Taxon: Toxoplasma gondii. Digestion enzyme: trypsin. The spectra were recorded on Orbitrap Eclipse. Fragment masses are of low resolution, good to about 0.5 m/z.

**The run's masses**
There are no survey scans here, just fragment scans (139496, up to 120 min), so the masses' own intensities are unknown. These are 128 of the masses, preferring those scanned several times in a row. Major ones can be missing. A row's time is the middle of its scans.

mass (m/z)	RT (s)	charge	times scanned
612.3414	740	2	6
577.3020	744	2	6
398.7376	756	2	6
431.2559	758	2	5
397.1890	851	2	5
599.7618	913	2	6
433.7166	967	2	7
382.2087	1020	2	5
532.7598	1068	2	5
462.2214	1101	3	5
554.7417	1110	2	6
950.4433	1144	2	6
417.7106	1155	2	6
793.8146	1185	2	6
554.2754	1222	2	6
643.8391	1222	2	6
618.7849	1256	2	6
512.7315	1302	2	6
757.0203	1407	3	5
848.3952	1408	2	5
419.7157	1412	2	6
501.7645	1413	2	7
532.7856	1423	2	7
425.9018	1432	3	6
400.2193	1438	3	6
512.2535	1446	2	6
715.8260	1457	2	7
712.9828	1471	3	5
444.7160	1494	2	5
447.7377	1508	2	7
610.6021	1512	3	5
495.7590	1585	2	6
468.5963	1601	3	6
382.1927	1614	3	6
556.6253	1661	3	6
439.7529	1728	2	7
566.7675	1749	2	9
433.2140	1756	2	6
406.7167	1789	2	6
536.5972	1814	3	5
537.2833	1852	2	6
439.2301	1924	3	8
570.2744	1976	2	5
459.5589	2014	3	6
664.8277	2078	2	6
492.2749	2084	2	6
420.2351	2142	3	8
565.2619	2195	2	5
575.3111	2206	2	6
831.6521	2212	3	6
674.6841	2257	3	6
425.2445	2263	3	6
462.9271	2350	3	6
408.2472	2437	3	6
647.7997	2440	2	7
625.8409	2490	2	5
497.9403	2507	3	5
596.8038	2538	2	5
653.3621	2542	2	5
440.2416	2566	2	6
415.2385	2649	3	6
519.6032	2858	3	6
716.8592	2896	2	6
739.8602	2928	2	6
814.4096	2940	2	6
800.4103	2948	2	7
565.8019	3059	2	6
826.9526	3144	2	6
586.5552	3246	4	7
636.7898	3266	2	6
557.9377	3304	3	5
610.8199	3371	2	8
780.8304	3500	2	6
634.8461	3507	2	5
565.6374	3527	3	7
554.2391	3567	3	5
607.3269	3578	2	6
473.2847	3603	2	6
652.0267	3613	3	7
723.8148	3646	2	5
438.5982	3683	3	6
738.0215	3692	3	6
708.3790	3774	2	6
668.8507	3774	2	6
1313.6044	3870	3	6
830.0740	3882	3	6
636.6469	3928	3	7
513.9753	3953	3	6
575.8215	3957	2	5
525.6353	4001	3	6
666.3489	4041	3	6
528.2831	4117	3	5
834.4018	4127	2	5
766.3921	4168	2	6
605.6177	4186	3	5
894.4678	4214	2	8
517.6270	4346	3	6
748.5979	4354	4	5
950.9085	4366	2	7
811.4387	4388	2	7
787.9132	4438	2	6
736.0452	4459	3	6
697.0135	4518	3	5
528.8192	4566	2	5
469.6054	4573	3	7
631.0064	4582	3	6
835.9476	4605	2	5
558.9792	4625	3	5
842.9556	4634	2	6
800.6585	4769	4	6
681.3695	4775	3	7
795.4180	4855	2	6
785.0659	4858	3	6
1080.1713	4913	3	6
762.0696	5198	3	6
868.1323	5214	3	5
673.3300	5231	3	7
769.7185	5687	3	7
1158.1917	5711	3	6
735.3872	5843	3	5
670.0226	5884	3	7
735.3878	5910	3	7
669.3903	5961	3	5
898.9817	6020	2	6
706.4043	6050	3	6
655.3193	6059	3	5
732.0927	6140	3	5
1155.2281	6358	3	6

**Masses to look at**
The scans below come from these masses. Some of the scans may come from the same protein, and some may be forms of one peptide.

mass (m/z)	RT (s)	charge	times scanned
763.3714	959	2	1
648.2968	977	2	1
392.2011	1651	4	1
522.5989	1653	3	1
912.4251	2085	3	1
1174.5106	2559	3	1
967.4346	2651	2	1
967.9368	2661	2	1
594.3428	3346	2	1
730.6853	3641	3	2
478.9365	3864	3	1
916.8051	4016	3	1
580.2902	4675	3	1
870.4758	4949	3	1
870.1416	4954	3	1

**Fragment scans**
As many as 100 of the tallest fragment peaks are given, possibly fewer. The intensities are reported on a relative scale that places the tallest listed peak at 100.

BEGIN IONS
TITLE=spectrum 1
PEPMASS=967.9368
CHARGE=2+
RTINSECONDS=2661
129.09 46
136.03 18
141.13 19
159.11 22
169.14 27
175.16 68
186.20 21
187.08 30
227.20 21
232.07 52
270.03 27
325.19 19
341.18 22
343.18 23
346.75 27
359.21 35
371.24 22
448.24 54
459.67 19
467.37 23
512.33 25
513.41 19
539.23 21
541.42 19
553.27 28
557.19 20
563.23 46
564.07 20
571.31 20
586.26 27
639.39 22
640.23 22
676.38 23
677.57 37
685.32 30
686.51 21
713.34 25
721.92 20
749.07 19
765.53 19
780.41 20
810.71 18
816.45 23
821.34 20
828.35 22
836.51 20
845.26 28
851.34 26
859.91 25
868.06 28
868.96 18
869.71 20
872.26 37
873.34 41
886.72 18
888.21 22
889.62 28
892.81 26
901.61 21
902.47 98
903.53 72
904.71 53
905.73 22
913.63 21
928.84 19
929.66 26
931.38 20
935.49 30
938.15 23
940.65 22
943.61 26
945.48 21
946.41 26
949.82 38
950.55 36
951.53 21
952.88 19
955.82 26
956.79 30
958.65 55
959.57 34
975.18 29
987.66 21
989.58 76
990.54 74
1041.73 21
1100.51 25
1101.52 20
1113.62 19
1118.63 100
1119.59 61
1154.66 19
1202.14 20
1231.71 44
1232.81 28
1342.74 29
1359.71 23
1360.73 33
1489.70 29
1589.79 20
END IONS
Potential peptides:
1. SAGETEQIESPEIDTDGR via the M+1 peak (confidence 0.99)
Identified fragments: {"y10": 1118.63, "y8": 902.47, "y9": 989.58, "y8 M+1": 903.53, "y1": 175.16, "y10 M+1": 1119.59, "precursor-H2O(2+)": 958.65, "y4": 448.24, "y2": 232.07, "y5": 563.23, "y11": 1231.71, "b7-H2O": 685.32, "y11 M+1": 1232.81, "y15(2+)": 859.91, "y10-H2O": 1100.51, "y12": 1359.71, "b8": 816.45, "y6": 676.38, "b2": 159.11, "b9": 945.48, "y5 M+1": 564.07, "y14": 1589.79, "b6-H2O": 557.19, "y10-H2O M+1": 1101.52, "b2-H2O": 141.13}

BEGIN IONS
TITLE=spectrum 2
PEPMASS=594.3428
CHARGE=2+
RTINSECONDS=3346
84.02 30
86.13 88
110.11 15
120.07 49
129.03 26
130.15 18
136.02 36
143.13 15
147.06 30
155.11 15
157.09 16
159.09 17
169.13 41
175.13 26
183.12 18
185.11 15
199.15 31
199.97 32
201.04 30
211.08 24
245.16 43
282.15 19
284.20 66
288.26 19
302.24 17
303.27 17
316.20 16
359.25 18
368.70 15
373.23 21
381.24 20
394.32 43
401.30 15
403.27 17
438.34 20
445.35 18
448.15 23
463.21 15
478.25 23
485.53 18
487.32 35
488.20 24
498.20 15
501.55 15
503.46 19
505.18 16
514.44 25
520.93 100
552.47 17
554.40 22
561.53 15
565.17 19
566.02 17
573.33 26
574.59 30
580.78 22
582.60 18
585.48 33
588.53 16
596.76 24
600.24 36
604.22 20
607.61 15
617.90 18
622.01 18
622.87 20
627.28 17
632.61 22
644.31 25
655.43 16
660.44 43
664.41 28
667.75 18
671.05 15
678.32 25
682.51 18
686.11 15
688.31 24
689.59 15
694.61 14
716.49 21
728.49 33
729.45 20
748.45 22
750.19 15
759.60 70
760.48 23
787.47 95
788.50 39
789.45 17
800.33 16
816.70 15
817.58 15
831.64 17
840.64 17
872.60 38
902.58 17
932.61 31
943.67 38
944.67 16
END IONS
Potential peptides:
1. FPALVSQAAGVK (confidence 0.99)
Identified fragments: {"y11(2+)": 520.93, "L/I immonium": 86.13, "y8": 759.60, "b2": 245.16, "y7": 660.44, "y10": 943.67, "y9": 872.60, "precursor-H2O(2+)": 585.48, "y1": 147.06, "y6": 573.33, "y8 M+1": 760.48, "a3": 288.26, "y5": 445.35, "y3": 303.27, "y10 M+1": 944.67, "b3": 316.20, "a4": 401.30}

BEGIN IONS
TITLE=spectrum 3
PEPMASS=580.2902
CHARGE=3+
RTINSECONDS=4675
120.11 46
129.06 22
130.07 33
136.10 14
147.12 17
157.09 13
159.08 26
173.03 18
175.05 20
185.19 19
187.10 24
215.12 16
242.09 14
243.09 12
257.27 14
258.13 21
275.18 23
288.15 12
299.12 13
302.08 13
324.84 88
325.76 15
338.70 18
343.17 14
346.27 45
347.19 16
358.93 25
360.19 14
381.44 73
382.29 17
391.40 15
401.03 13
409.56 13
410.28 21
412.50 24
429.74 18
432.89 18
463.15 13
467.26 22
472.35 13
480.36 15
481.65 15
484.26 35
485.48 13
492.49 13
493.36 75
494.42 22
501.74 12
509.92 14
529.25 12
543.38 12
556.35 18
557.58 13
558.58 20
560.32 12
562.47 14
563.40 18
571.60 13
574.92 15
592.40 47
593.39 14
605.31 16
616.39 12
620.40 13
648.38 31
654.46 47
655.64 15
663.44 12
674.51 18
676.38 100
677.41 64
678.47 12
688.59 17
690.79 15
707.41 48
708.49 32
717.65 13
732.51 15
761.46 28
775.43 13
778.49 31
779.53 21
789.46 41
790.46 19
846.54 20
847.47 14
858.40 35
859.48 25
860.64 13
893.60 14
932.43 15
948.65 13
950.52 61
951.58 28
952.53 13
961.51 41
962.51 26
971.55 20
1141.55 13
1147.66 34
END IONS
Potential peptides:
1. ADRWFLGDADVFAQK (confidence 0.99)
Identified fragments: {"b5": 676.38, "y4": 493.36, "y9": 950.52, "y6": 707.41, "y5": 592.40, "F immonium": 120.11, "y3": 346.27, "b6": 789.46, "b8": 961.51, "b10": 1147.66, "y7": 778.49, "a6 or y7-NH3": 761.46, "y9 M+1": 951.58, "b8 M+1": 962.51, "b2": 187.10, "y2": 275.18, "y4 M+1": 494.42, "b7": 846.54, "b6 M+1": 790.46, "b5(2+)": 338.70, "y1": 147.12, "y5 M+1": 593.39, "b7 M+1": 847.47, "b3": 343.17, "b4": 529.25}

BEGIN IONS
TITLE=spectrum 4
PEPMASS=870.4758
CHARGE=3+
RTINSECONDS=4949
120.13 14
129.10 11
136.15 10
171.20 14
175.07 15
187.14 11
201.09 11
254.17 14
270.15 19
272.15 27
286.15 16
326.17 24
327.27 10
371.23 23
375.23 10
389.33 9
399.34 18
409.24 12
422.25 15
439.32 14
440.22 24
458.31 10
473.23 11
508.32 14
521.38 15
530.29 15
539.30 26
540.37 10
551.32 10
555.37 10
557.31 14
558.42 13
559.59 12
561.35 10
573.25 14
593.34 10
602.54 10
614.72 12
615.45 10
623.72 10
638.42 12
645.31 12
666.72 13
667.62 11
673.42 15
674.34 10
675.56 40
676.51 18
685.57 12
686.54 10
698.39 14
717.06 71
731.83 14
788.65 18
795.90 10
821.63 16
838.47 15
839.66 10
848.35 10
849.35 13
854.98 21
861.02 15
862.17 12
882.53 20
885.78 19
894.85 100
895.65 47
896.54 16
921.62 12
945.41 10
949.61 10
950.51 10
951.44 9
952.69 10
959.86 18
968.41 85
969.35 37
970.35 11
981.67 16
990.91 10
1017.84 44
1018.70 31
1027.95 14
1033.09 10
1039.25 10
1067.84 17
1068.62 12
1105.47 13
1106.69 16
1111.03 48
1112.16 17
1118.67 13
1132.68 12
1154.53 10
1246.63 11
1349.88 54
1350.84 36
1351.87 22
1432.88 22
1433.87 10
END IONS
Potential peptides:
1. TSTVSVVFPDLLPAGVRPQPTANNK via the M+1 peak (confidence 0.85)
Identified fragments: {"y17(2+)": 894.85, "y18(2+)": 968.41, "y13": 1349.88, "y21(2+)": 1111.03, "y19(2+)": 1017.84, "y13(2+)": 675.56, "y13 M+1": 1350.84, "b3-H2O": 272.15, "b4-H2O": 371.23, "y15(2+)": 788.65, "y5-NH3": 530.29, "F immonium": 120.13, "y14(2+)": 731.83, "b6-H2O": 557.31, "y1-H2O": 129.10, "b5-H2O": 458.31, "y3": 375.23, "b4": 389.33}

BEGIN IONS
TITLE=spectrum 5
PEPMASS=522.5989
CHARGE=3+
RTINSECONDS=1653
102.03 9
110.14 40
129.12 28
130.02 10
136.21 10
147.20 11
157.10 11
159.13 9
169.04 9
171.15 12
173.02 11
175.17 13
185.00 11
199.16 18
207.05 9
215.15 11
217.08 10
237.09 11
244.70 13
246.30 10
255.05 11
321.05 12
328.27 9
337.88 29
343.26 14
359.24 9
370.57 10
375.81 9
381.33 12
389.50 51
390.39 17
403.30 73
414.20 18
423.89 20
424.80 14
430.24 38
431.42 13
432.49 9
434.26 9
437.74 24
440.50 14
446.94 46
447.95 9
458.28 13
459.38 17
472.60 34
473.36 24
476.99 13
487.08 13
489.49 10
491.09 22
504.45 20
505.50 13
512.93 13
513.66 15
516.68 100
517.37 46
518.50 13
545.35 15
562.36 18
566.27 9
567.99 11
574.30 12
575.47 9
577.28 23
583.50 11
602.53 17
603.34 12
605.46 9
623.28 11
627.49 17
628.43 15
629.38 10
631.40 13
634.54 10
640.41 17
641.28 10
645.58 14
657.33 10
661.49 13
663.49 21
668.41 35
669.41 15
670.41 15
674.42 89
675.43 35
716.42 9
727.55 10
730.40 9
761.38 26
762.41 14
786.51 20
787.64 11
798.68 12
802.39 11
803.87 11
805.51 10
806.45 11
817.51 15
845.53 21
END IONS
Potential peptides:
1. GDREPLHSPFASPR (confidence 0.99)
Identified fragments: {"precursor-H2O(3+)": 516.68, "y6": 674.42, "b7(2+)": 403.30, "b8(2+)": 446.94, "H immonium": 110.14, "y4": 430.24, "y6 M+1": 675.43, "b6": 668.41, "y7": 761.38, "y5": 577.28, "b6 M+1": 669.41, "y7 M+1": 762.41, "y1": 175.17, "y4 M+1": 431.42, "b4": 458.28, "y7(2+)": 381.33, "y1-H2O": 157.10, "b2": 173.02, "y6-NH3": 657.33, "y3": 359.24}

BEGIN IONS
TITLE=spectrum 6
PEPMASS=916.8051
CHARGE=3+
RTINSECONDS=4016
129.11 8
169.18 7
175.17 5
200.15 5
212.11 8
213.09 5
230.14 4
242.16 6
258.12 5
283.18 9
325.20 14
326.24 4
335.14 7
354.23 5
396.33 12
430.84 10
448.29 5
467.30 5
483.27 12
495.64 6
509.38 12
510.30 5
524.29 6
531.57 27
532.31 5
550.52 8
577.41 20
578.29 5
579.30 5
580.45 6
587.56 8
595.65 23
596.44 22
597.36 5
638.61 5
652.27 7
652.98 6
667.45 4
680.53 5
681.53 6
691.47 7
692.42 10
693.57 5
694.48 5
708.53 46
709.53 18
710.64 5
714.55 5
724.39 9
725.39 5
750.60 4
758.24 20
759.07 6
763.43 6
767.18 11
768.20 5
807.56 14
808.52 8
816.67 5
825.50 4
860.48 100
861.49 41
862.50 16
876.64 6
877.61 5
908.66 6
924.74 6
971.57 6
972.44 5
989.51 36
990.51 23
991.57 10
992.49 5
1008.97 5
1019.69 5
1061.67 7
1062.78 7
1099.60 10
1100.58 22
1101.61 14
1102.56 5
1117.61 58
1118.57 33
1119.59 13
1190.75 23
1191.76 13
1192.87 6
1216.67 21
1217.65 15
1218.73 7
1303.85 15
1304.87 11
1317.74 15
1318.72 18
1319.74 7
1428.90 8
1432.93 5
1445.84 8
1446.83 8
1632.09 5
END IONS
Potential peptides:
1. KAPVQALPANAELQTVQEPADELC(cam)R (confidence 0.99)
Identified fragments: {"y7": 860.48, "y9": 1117.61, "b7": 708.53, "y7 M+1": 861.49, "y8": 989.51, "y9 M+1": 1118.57, "b11(2+)": 531.57, "y8 M+1": 990.51, "b6 or b12(2+)": 595.65, "b12": 1190.75, "y9-NH3": 1100.58, "y10": 1216.67, "b15-H2O(2+)": 758.24, "y4": 577.41, "b7 M+1": 709.53, "y11": 1317.74, "b13": 1303.85, "y10 M+1": 1217.65, "b16-H2O(2+)": 807.56, "y9-NH3 M+1": 1101.61, "b12 M+1": 1191.76, "b4": 396.33, "b13 M+1": 1304.87, "b15(2+)": 767.18, "y5": 692.42, "y9-H2O": 1099.60, "y7(2+)": 430.84, "y12": 1445.84, "y12 M+1": 1446.83, "b11": 1061.67, "b7-NH3": 691.47, "b9": 876.64, "y8-H2O": 971.57, "y6": 763.43, "b5": 524.29, "b16(2+)": 816.67, "b2": 200.15, "y3": 448.29, "y4 M+1": 578.29, "y1": 175.17, "y5 M+1": 693.57, "a7": 680.53, "b9 M+1": 877.61, "b16": 1632.09, "y8-H2O M+1": 972.44}

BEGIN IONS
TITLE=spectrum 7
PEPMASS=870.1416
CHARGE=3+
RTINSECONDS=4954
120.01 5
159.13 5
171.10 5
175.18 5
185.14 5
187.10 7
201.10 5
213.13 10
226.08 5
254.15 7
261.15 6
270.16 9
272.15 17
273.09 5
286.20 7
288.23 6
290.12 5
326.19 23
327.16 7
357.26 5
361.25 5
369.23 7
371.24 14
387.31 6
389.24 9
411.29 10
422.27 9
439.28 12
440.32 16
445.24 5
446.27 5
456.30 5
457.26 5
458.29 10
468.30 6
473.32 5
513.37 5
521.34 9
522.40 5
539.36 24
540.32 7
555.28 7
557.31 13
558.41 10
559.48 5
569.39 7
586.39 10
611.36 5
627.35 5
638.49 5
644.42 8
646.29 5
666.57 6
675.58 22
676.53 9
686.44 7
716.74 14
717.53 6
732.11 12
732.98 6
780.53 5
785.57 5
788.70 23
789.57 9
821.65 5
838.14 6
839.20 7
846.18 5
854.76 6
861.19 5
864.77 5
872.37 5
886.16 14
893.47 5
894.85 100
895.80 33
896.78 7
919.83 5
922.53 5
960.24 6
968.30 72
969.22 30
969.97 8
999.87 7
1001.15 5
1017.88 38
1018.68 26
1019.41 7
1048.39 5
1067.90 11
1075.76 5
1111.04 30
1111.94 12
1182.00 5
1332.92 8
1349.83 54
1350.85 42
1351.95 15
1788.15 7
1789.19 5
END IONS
Potential peptides:
1. TSTVSVVFPDLLPAGVRPQPTANNK (confidence 0.99)
Identified fragments: {"y17(2+)": 894.85, "y18(2+)": 968.30, "y13": 1349.83, "y13 M+1": 1350.85, "y19(2+)": 1017.88, "y21(2+)": 1111.04, "y15(2+)": 788.70, "y13(2+)": 675.58, "b3-H2O": 272.15, "b4-H2O": 371.24, "b6-H2O": 557.31, "y14(2+)": 732.11, "b8(2+)": 411.29, "b5-H2O": 458.29, "b4": 389.24, "y6": 644.42, "y17": 1788.15, "y2": 261.15, "y9(2+)": 513.37, "y4": 446.27, "b3": 290.12, "y16(2+)": 846.18, "y3-H2O": 357.26, "b2-H2O": 171.10, "F immonium": 120.01, "y17 M+1": 1789.19}

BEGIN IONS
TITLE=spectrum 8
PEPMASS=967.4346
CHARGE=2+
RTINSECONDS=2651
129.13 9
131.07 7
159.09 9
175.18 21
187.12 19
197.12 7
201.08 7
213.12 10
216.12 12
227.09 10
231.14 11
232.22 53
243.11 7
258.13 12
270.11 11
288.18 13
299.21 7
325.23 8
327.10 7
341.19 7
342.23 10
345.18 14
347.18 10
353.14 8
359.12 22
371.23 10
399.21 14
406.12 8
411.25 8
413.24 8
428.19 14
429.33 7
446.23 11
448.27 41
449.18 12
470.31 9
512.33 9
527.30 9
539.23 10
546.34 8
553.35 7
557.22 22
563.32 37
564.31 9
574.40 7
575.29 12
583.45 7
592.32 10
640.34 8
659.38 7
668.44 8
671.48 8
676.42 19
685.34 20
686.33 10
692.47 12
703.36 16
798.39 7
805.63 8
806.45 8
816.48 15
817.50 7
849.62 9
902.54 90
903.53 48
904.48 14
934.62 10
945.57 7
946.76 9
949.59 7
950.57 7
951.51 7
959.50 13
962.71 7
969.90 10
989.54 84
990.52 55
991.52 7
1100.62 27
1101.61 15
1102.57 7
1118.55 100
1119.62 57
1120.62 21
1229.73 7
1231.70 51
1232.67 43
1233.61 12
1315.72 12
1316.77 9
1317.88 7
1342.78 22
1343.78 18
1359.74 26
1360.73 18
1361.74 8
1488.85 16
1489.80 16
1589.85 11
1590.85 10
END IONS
Potential peptides:
1. SAGETEQIESPEIDTDGR (confidence 0.99)
Identified fragments: {"y10": 1118.55, "y8": 902.54, "y9": 989.54, "y10 M+1": 1119.62, "y9 M+1": 990.52, "y2": 232.22, "y11": 1231.70, "y8 M+1": 903.53, "y11 M+1": 1232.67, "y4": 448.27, "y5": 563.32, "y12": 1359.74, "b6-H2O": 557.22, "y1": 175.18, "b7-H2O": 685.34, "y6": 676.42, "y12 M+1": 1360.73, "y13": 1488.85, "b7": 703.36, "y13 M+1": 1489.80, "b8": 816.48, "b5-H2O": 428.19, "b4": 345.18, "b6": 575.29, "b3": 216.12, "y4 M+1": 449.18, "b5": 446.23, "y14": 1589.85, "y14 M+1": 1590.85, "y3": 347.18, "b2": 159.09, "y5 M+1": 564.31, "y5-NH3": 546.34, "y7": 805.63, "a2": 131.07, "y6-NH3": 659.38, "b8-H2O": 798.39, "b8 M+1": 817.50, "b9": 945.57, "b4-H2O": 327.10}

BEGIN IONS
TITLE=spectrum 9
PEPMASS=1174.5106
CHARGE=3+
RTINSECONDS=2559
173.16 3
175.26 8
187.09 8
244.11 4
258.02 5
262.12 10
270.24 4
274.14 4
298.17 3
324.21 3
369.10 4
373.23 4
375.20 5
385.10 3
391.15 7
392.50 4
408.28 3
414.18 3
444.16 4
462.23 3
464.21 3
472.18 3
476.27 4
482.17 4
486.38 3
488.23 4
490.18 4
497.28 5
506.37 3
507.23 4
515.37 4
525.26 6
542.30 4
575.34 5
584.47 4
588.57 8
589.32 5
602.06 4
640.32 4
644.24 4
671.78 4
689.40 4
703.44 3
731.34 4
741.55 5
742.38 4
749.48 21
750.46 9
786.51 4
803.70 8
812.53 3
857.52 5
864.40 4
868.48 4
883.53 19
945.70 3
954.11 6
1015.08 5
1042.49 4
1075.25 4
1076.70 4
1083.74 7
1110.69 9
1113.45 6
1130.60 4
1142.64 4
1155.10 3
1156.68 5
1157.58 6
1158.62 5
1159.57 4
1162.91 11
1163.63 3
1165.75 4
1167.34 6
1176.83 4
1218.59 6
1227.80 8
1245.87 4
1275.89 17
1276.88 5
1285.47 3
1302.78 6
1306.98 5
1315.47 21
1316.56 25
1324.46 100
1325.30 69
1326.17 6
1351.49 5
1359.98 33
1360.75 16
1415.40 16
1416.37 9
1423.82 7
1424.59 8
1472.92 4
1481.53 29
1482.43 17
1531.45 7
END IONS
Potential peptides:
1. GESSTVDQAPPESAC(cam)VATEAETQPNTDSRDESR (confidence 0.99)
Identified fragments: {"y24(2+)": 1324.46, "y25(2+)": 1359.98, "y27(2+)": 1481.53, "y24-H2O(2+) or y24-NH3(2+)": 1315.47, "y6": 749.48, "y24(3+)": 883.53, "y23(2+)": 1275.89, "y21(2+)": 1162.91, "y2": 262.12, "y6 M+1": 750.46, "y14(2+)": 803.70, "y1": 175.26, "b2": 187.09, "y3": 391.15, "y26(2+)": 1423.82, "y17(2+)": 954.11, "y2-H2O": 244.11, "y6-H2O": 731.34, "y7": 864.40, "b5-H2O": 444.16, "b3": 274.14, "y3-H2O": 373.23, "y4-H2O": 488.23, "b5": 462.23, "b13": 1285.47, "y4": 506.37}

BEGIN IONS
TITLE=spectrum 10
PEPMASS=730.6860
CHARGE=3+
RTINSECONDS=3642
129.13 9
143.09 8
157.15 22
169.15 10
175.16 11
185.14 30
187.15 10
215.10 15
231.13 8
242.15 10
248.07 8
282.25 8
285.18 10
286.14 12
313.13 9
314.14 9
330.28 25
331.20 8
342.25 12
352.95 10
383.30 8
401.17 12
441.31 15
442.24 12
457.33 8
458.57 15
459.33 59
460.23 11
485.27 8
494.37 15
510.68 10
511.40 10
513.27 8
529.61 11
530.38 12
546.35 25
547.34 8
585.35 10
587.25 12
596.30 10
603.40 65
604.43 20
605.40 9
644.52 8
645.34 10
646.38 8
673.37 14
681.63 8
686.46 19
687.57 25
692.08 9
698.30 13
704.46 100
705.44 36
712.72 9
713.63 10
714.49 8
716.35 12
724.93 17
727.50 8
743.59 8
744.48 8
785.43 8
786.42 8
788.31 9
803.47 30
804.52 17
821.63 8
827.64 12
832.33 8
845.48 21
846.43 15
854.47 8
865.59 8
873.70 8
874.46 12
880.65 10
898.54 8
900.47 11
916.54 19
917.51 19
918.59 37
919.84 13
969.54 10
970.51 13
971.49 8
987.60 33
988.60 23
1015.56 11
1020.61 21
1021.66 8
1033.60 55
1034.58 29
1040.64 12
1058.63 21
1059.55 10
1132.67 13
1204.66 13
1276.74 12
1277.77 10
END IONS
Potential peptides:
1. LATTEEAEAAAVDDVTGSPNTK (confidence 0.99)
Identified fragments: {"y7": 704.46, "y6": 603.40, "y4": 459.33, "y10": 1033.60, "y9": 918.59, "y7 M+1": 705.44, "b10": 987.60, "b2": 185.14, "y8": 803.47, "y10 M+1": 1034.58, "y5": 546.35, "b10 M+1": 988.60, "b11": 1058.63, "b8": 845.48, "y6 M+1": 604.43, "b9": 916.54, "y7-H2O": 686.46, "precursor-H2O(3+)": 724.93, "y8 M+1": 804.52, "y4-H2O": 441.31, "y14(2+)": 673.37, "y11": 1132.67, "b7": 716.35, "y10-H2O": 1015.56, "y4 M+1": 460.23, "y6-H2O": 585.35, "b6": 645.34, "b10-H2O": 969.54, "b11 M+1": 1059.55, "y7(2+)": 352.95, "b16-H2O(2+) or y8-H2O": 785.43, "y5 M+1": 547.34, "b9-H2O": 898.54}

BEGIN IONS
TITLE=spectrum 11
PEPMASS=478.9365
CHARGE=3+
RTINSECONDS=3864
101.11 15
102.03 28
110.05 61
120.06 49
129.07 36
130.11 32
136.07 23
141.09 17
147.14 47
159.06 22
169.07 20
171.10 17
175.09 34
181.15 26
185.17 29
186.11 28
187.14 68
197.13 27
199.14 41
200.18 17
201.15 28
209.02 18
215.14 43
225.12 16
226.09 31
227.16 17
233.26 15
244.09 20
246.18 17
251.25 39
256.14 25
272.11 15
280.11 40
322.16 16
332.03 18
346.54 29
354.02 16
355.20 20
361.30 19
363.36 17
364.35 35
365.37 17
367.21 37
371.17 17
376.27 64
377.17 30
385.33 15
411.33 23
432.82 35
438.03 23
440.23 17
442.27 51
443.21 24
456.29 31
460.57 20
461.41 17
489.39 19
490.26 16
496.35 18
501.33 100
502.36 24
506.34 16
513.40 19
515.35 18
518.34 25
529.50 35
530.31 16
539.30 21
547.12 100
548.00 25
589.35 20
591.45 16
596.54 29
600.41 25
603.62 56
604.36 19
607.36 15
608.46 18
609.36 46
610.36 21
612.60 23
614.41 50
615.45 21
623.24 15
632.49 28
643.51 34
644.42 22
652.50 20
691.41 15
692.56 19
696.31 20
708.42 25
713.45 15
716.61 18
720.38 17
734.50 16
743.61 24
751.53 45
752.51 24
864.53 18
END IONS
Potential peptides:
1. ENVDILHLPSAVK (confidence 0.99)
Identified fragments: {"y10(2+)": 547.12, "y5": 501.33, "y7(2+)": 376.27, "H immonium": 110.05, "y6": 614.41, "y1": 147.14, "y7": 751.53, "y7(3+) or y5(2+)": 251.25, "y1-H2O": 129.07, "y8(2+)": 432.82, "y11(2+)": 596.54, "a1": 102.03, "y5 M+1": 502.36, "y7 M+1": 752.51, "b7(2+)": 411.33, "y6 M+1": 615.45, "b2": 244.09, "y9(2+)": 489.39, "y8": 864.53, "b4-H2O": 440.23, "y2": 246.18}

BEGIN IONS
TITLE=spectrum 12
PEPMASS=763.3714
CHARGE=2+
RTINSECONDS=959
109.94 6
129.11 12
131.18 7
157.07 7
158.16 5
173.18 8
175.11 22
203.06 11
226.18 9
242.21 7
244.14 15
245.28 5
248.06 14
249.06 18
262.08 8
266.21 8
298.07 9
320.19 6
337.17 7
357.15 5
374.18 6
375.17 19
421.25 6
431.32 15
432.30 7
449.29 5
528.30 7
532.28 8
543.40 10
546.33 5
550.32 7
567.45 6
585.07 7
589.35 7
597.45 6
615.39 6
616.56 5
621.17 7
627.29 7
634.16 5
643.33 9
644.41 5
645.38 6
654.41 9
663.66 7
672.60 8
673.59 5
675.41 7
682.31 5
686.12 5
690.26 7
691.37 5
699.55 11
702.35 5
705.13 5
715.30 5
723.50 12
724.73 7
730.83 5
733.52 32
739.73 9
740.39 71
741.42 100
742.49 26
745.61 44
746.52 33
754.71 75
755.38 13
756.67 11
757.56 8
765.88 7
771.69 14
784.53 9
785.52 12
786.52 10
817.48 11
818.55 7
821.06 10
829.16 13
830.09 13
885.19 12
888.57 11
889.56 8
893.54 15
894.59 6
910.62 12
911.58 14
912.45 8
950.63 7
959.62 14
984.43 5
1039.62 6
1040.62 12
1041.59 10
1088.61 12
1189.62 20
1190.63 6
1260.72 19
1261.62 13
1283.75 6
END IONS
Potential peptides:
1. QHATEAAAASEAAAAR (confidence 0.99)
Identified fragments: {"precursor-H2O(2+)": 754.71, "y1": 175.11, "y13": 1189.62, "y14": 1260.72, "y11": 959.62, "y14 M+1": 1261.62, "y12": 1088.61, "y10": 888.57, "y9": 817.48, "y15(2+)": 699.55, "b2": 266.21, "y10 M+1": 889.56, "b3": 337.17, "y9 M+1": 818.55, "y7": 675.41, "b5-NH3": 550.32, "b4-NH3": 421.25, "y13 M+1": 1190.63, "b3-NH3": 320.19, "b5": 567.45}

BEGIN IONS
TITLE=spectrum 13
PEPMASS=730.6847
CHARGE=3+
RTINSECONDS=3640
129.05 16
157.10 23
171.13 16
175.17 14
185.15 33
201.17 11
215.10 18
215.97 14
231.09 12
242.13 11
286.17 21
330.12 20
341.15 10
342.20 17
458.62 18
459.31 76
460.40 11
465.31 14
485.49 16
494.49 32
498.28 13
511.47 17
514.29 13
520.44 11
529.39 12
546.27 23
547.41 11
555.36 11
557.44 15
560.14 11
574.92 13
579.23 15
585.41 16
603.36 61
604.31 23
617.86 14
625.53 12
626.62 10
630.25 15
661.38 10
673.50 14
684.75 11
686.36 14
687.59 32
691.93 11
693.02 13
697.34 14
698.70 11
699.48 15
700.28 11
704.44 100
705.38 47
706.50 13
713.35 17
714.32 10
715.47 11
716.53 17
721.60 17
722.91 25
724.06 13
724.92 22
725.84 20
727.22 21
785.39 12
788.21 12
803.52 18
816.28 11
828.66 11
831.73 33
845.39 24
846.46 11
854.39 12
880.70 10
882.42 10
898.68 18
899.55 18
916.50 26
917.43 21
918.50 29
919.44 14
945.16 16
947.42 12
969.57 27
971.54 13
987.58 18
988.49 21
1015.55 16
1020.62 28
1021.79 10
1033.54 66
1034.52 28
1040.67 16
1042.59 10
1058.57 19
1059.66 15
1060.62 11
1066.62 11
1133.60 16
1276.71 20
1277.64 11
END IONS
Same precursor as scan 10 and at about the same time. The peaks in common include scan 10's y4, y5, y6, y7, y8, y9, y10 and y14(2+).
Potential peptides:
1. LATTEEAEAAAVDDVTGSPNTK (confidence 0.99)
Identified fragments: {"y7": 704.44, "y4": 459.31, "y10": 1033.54, "y6": 603.36, "y7 M+1": 705.38, "b2": 185.15, "b10(2+)": 494.49, "y9": 918.50, "y10 M+1": 1034.52, "b9": 916.50, "b8": 845.39, "y6 M+1": 604.31, "y5": 546.27, "precursor-H2O(3+)": 724.92, "b3": 286.17, "b11": 1058.57, "b10": 987.58, "y8": 803.52, "y10-H2O": 1015.55, "b11 M+1": 1059.66, "y9 M+1": 919.44, "y7-H2O": 686.36, "y14(2+)": 673.50, "b5-H2O": 498.28, "y4 M+1": 460.40, "y5 M+1": 547.41, "b8 M+1": 846.46}

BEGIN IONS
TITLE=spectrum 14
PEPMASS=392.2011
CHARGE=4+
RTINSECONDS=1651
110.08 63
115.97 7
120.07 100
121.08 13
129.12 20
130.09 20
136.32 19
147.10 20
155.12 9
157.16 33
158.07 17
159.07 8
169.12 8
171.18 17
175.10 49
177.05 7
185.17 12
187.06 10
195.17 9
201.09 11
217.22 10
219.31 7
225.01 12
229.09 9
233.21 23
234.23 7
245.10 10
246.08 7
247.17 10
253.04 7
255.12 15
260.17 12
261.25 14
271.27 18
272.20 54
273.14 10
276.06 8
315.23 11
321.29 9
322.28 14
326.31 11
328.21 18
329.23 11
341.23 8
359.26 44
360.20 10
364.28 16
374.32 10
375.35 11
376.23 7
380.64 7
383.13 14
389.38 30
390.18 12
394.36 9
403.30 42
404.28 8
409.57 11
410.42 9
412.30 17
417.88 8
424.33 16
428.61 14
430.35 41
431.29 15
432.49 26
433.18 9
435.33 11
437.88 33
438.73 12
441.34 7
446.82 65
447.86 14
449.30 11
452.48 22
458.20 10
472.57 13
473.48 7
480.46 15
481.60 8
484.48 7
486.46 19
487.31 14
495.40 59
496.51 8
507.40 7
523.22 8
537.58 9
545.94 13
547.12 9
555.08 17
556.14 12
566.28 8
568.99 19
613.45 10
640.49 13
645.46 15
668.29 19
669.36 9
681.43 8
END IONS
Same neutral mass as scan 5, at another charge and at about the same time. Recurring here: scan 5's b4, b6, b7(2+), b8(2+), y1, y3 and y4.
Potential peptides:
1. GDREPLHSPFASPR (confidence 0.99)
Identified fragments: {"F immonium": 120.07, "b8(2+)": 446.82, "H immonium": 110.08, "b9(2+)": 495.40, "y2": 272.20, "y1": 175.10, "y3": 359.26, "b7(2+)": 403.30, "y4": 430.35, "b8-H2O(2+)": 437.88, "y1-H2O": 157.16, "b10(2+)": 568.99, "b6": 668.29, "y4-H2O": 412.30, "y2-NH3": 255.12, "y4 M+1": 431.29, "b4": 458.20, "y3 M+1": 360.20, "b6 M+1": 669.36, "y3-H2O": 341.23}

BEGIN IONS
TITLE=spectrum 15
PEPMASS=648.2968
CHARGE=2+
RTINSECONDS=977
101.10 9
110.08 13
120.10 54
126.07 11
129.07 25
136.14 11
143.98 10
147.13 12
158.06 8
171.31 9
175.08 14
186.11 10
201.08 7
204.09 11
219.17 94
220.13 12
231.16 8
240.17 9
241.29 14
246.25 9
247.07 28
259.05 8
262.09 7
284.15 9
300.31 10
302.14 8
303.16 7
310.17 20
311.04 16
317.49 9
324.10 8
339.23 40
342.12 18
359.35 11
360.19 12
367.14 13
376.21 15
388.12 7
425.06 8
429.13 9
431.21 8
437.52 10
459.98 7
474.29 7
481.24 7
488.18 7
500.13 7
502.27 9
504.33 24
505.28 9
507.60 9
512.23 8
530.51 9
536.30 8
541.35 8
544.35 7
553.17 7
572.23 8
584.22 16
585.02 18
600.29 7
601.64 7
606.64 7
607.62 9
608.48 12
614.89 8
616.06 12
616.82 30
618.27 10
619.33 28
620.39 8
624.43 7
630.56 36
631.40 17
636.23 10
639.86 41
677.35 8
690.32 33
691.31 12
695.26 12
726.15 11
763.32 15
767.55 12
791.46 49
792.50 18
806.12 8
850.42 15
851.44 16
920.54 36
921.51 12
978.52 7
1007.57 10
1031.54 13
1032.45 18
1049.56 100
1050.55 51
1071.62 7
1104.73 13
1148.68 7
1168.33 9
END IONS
Potential peptides:
1. FVEETADQNSR (confidence 0.99)
Identified fragments: {"y9": 1049.56, "a2": 219.17, "y9 M+1": 1050.55, "y7": 791.46, "y8": 920.54, "y6": 690.32, "y5": 619.33, "y4": 504.33, "y3 or b3": 376.21, "y1": 175.08, "y9-H2O": 1031.54, "y6 M+1": 691.31, "y8 M+1": 921.51, "b4": 505.28, "y5 M+1": 620.39, "b6": 677.35, "y10": 1148.68, "y2": 262.09}

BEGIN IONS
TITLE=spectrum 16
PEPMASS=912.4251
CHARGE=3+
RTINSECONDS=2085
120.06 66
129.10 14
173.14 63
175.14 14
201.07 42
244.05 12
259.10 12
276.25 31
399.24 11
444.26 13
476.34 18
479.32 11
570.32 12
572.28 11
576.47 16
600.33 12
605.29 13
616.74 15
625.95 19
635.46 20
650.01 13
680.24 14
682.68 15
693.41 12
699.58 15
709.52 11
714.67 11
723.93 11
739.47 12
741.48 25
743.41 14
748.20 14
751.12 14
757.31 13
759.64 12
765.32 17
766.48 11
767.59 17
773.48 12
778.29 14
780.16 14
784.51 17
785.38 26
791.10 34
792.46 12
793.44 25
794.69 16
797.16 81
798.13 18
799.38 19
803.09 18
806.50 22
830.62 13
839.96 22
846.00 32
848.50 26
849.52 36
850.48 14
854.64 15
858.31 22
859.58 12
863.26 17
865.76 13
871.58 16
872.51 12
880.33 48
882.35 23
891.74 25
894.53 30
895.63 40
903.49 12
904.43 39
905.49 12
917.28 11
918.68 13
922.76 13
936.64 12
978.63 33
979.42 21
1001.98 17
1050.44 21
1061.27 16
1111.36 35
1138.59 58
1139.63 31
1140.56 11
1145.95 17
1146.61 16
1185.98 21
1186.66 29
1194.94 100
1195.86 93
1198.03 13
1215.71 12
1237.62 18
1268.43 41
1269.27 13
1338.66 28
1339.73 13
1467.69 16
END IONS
Potential peptides:
1. SLFPATEKEQHETVC(cam)GQTSEAETR (confidence 0.99)
Identified fragments: {"y21(2+)": 1194.94, "y21(3+)": 797.16, "F immonium": 120.06, "a2": 173.14, "y10": 1138.59, "b2": 201.07, "y22(2+)": 1268.43, "y9": 978.63, "y22(3+)": 846.00, "y10 M+1": 1139.63, "y2": 276.25, "y12": 1338.66, "y7": 793.44, "b14(2+)": 799.38, "y11": 1237.62, "y14(2+)": 803.09, "y4": 476.34, "y20(2+)": 1145.95, "y13": 1467.69, "b12(2+)": 699.58, "y1": 175.14, "y12 M+1": 1339.73, "y5": 605.29, "y8-H2O": 903.49}

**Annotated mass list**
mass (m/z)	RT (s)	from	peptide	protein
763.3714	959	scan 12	QHATEAAAASEAAAAR	Uncharacterized protein (A0A7J6K345)
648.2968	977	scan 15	FVEETADQNSR	Uncharacterized protein (A0A7J6K345)
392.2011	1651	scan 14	GDREPLHSPFASPR	Uncharacterized protein (A0A7J6K345)
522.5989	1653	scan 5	GDREPLHSPFASPR	Uncharacterized protein (A0A7J6K345)
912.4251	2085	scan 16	SLFPATEKEQHETVC(cam)GQTSEAETR	Uncharacterized protein (A0A7J6K345)
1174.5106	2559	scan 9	GESSTVDQAPPESAC(cam)VATEAETQPNTDSRDESR	Uncharacterized protein (A0A7J6K345)
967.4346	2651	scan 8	SAGETEQIESPEIDTDGR	Uncharacterized protein (A0A7J6K345)
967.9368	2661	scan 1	SAGETEQIESPEIDTDGR via the M+1 peak	Uncharacterized protein (A0A7J6K345)
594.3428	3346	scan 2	FPALVSQAAGVK	Uncharacterized protein (A0A7J6K345)
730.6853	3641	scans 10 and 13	LATTEEAEAAAVDDVTGSPNTK	Uncharacterized protein (A0A7J6K345)
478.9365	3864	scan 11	ENVDILHLPSAVK	Uncharacterized protein (A0A7J6K345)
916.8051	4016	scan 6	KAPVQALPANAELQTVQEPADELC(cam)R	Uncharacterized protein (A0A7J6K345)
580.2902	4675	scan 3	ADRWFLGDADVFAQK	Uncharacterized protein (A0A7J6K345)
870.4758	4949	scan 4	TSTVSVVFPDLLPAGVRPQPTANNK via the M+1 peak	Uncharacterized protein (A0A7J6K345)
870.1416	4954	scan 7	TSTVSVVFPDLLPAGVRPQPTANNK	Uncharacterized protein (A0A7J6K345)

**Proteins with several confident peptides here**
- Scans 1, 2, 3, 4, 5, 6, 7, 8, 9, 10, 11, 12, 13, 14, 15 and 16: 12 peptides of Uncharacterized protein (TGRH88_067240, A0A7J6K345). These scans cover residues 69-92, 100-111, 148-165, 304-314, 399-431, 444-456, 569-593, 642-655, 687-702, 743-767, 871-885 and 901-922 of its 1159 residues.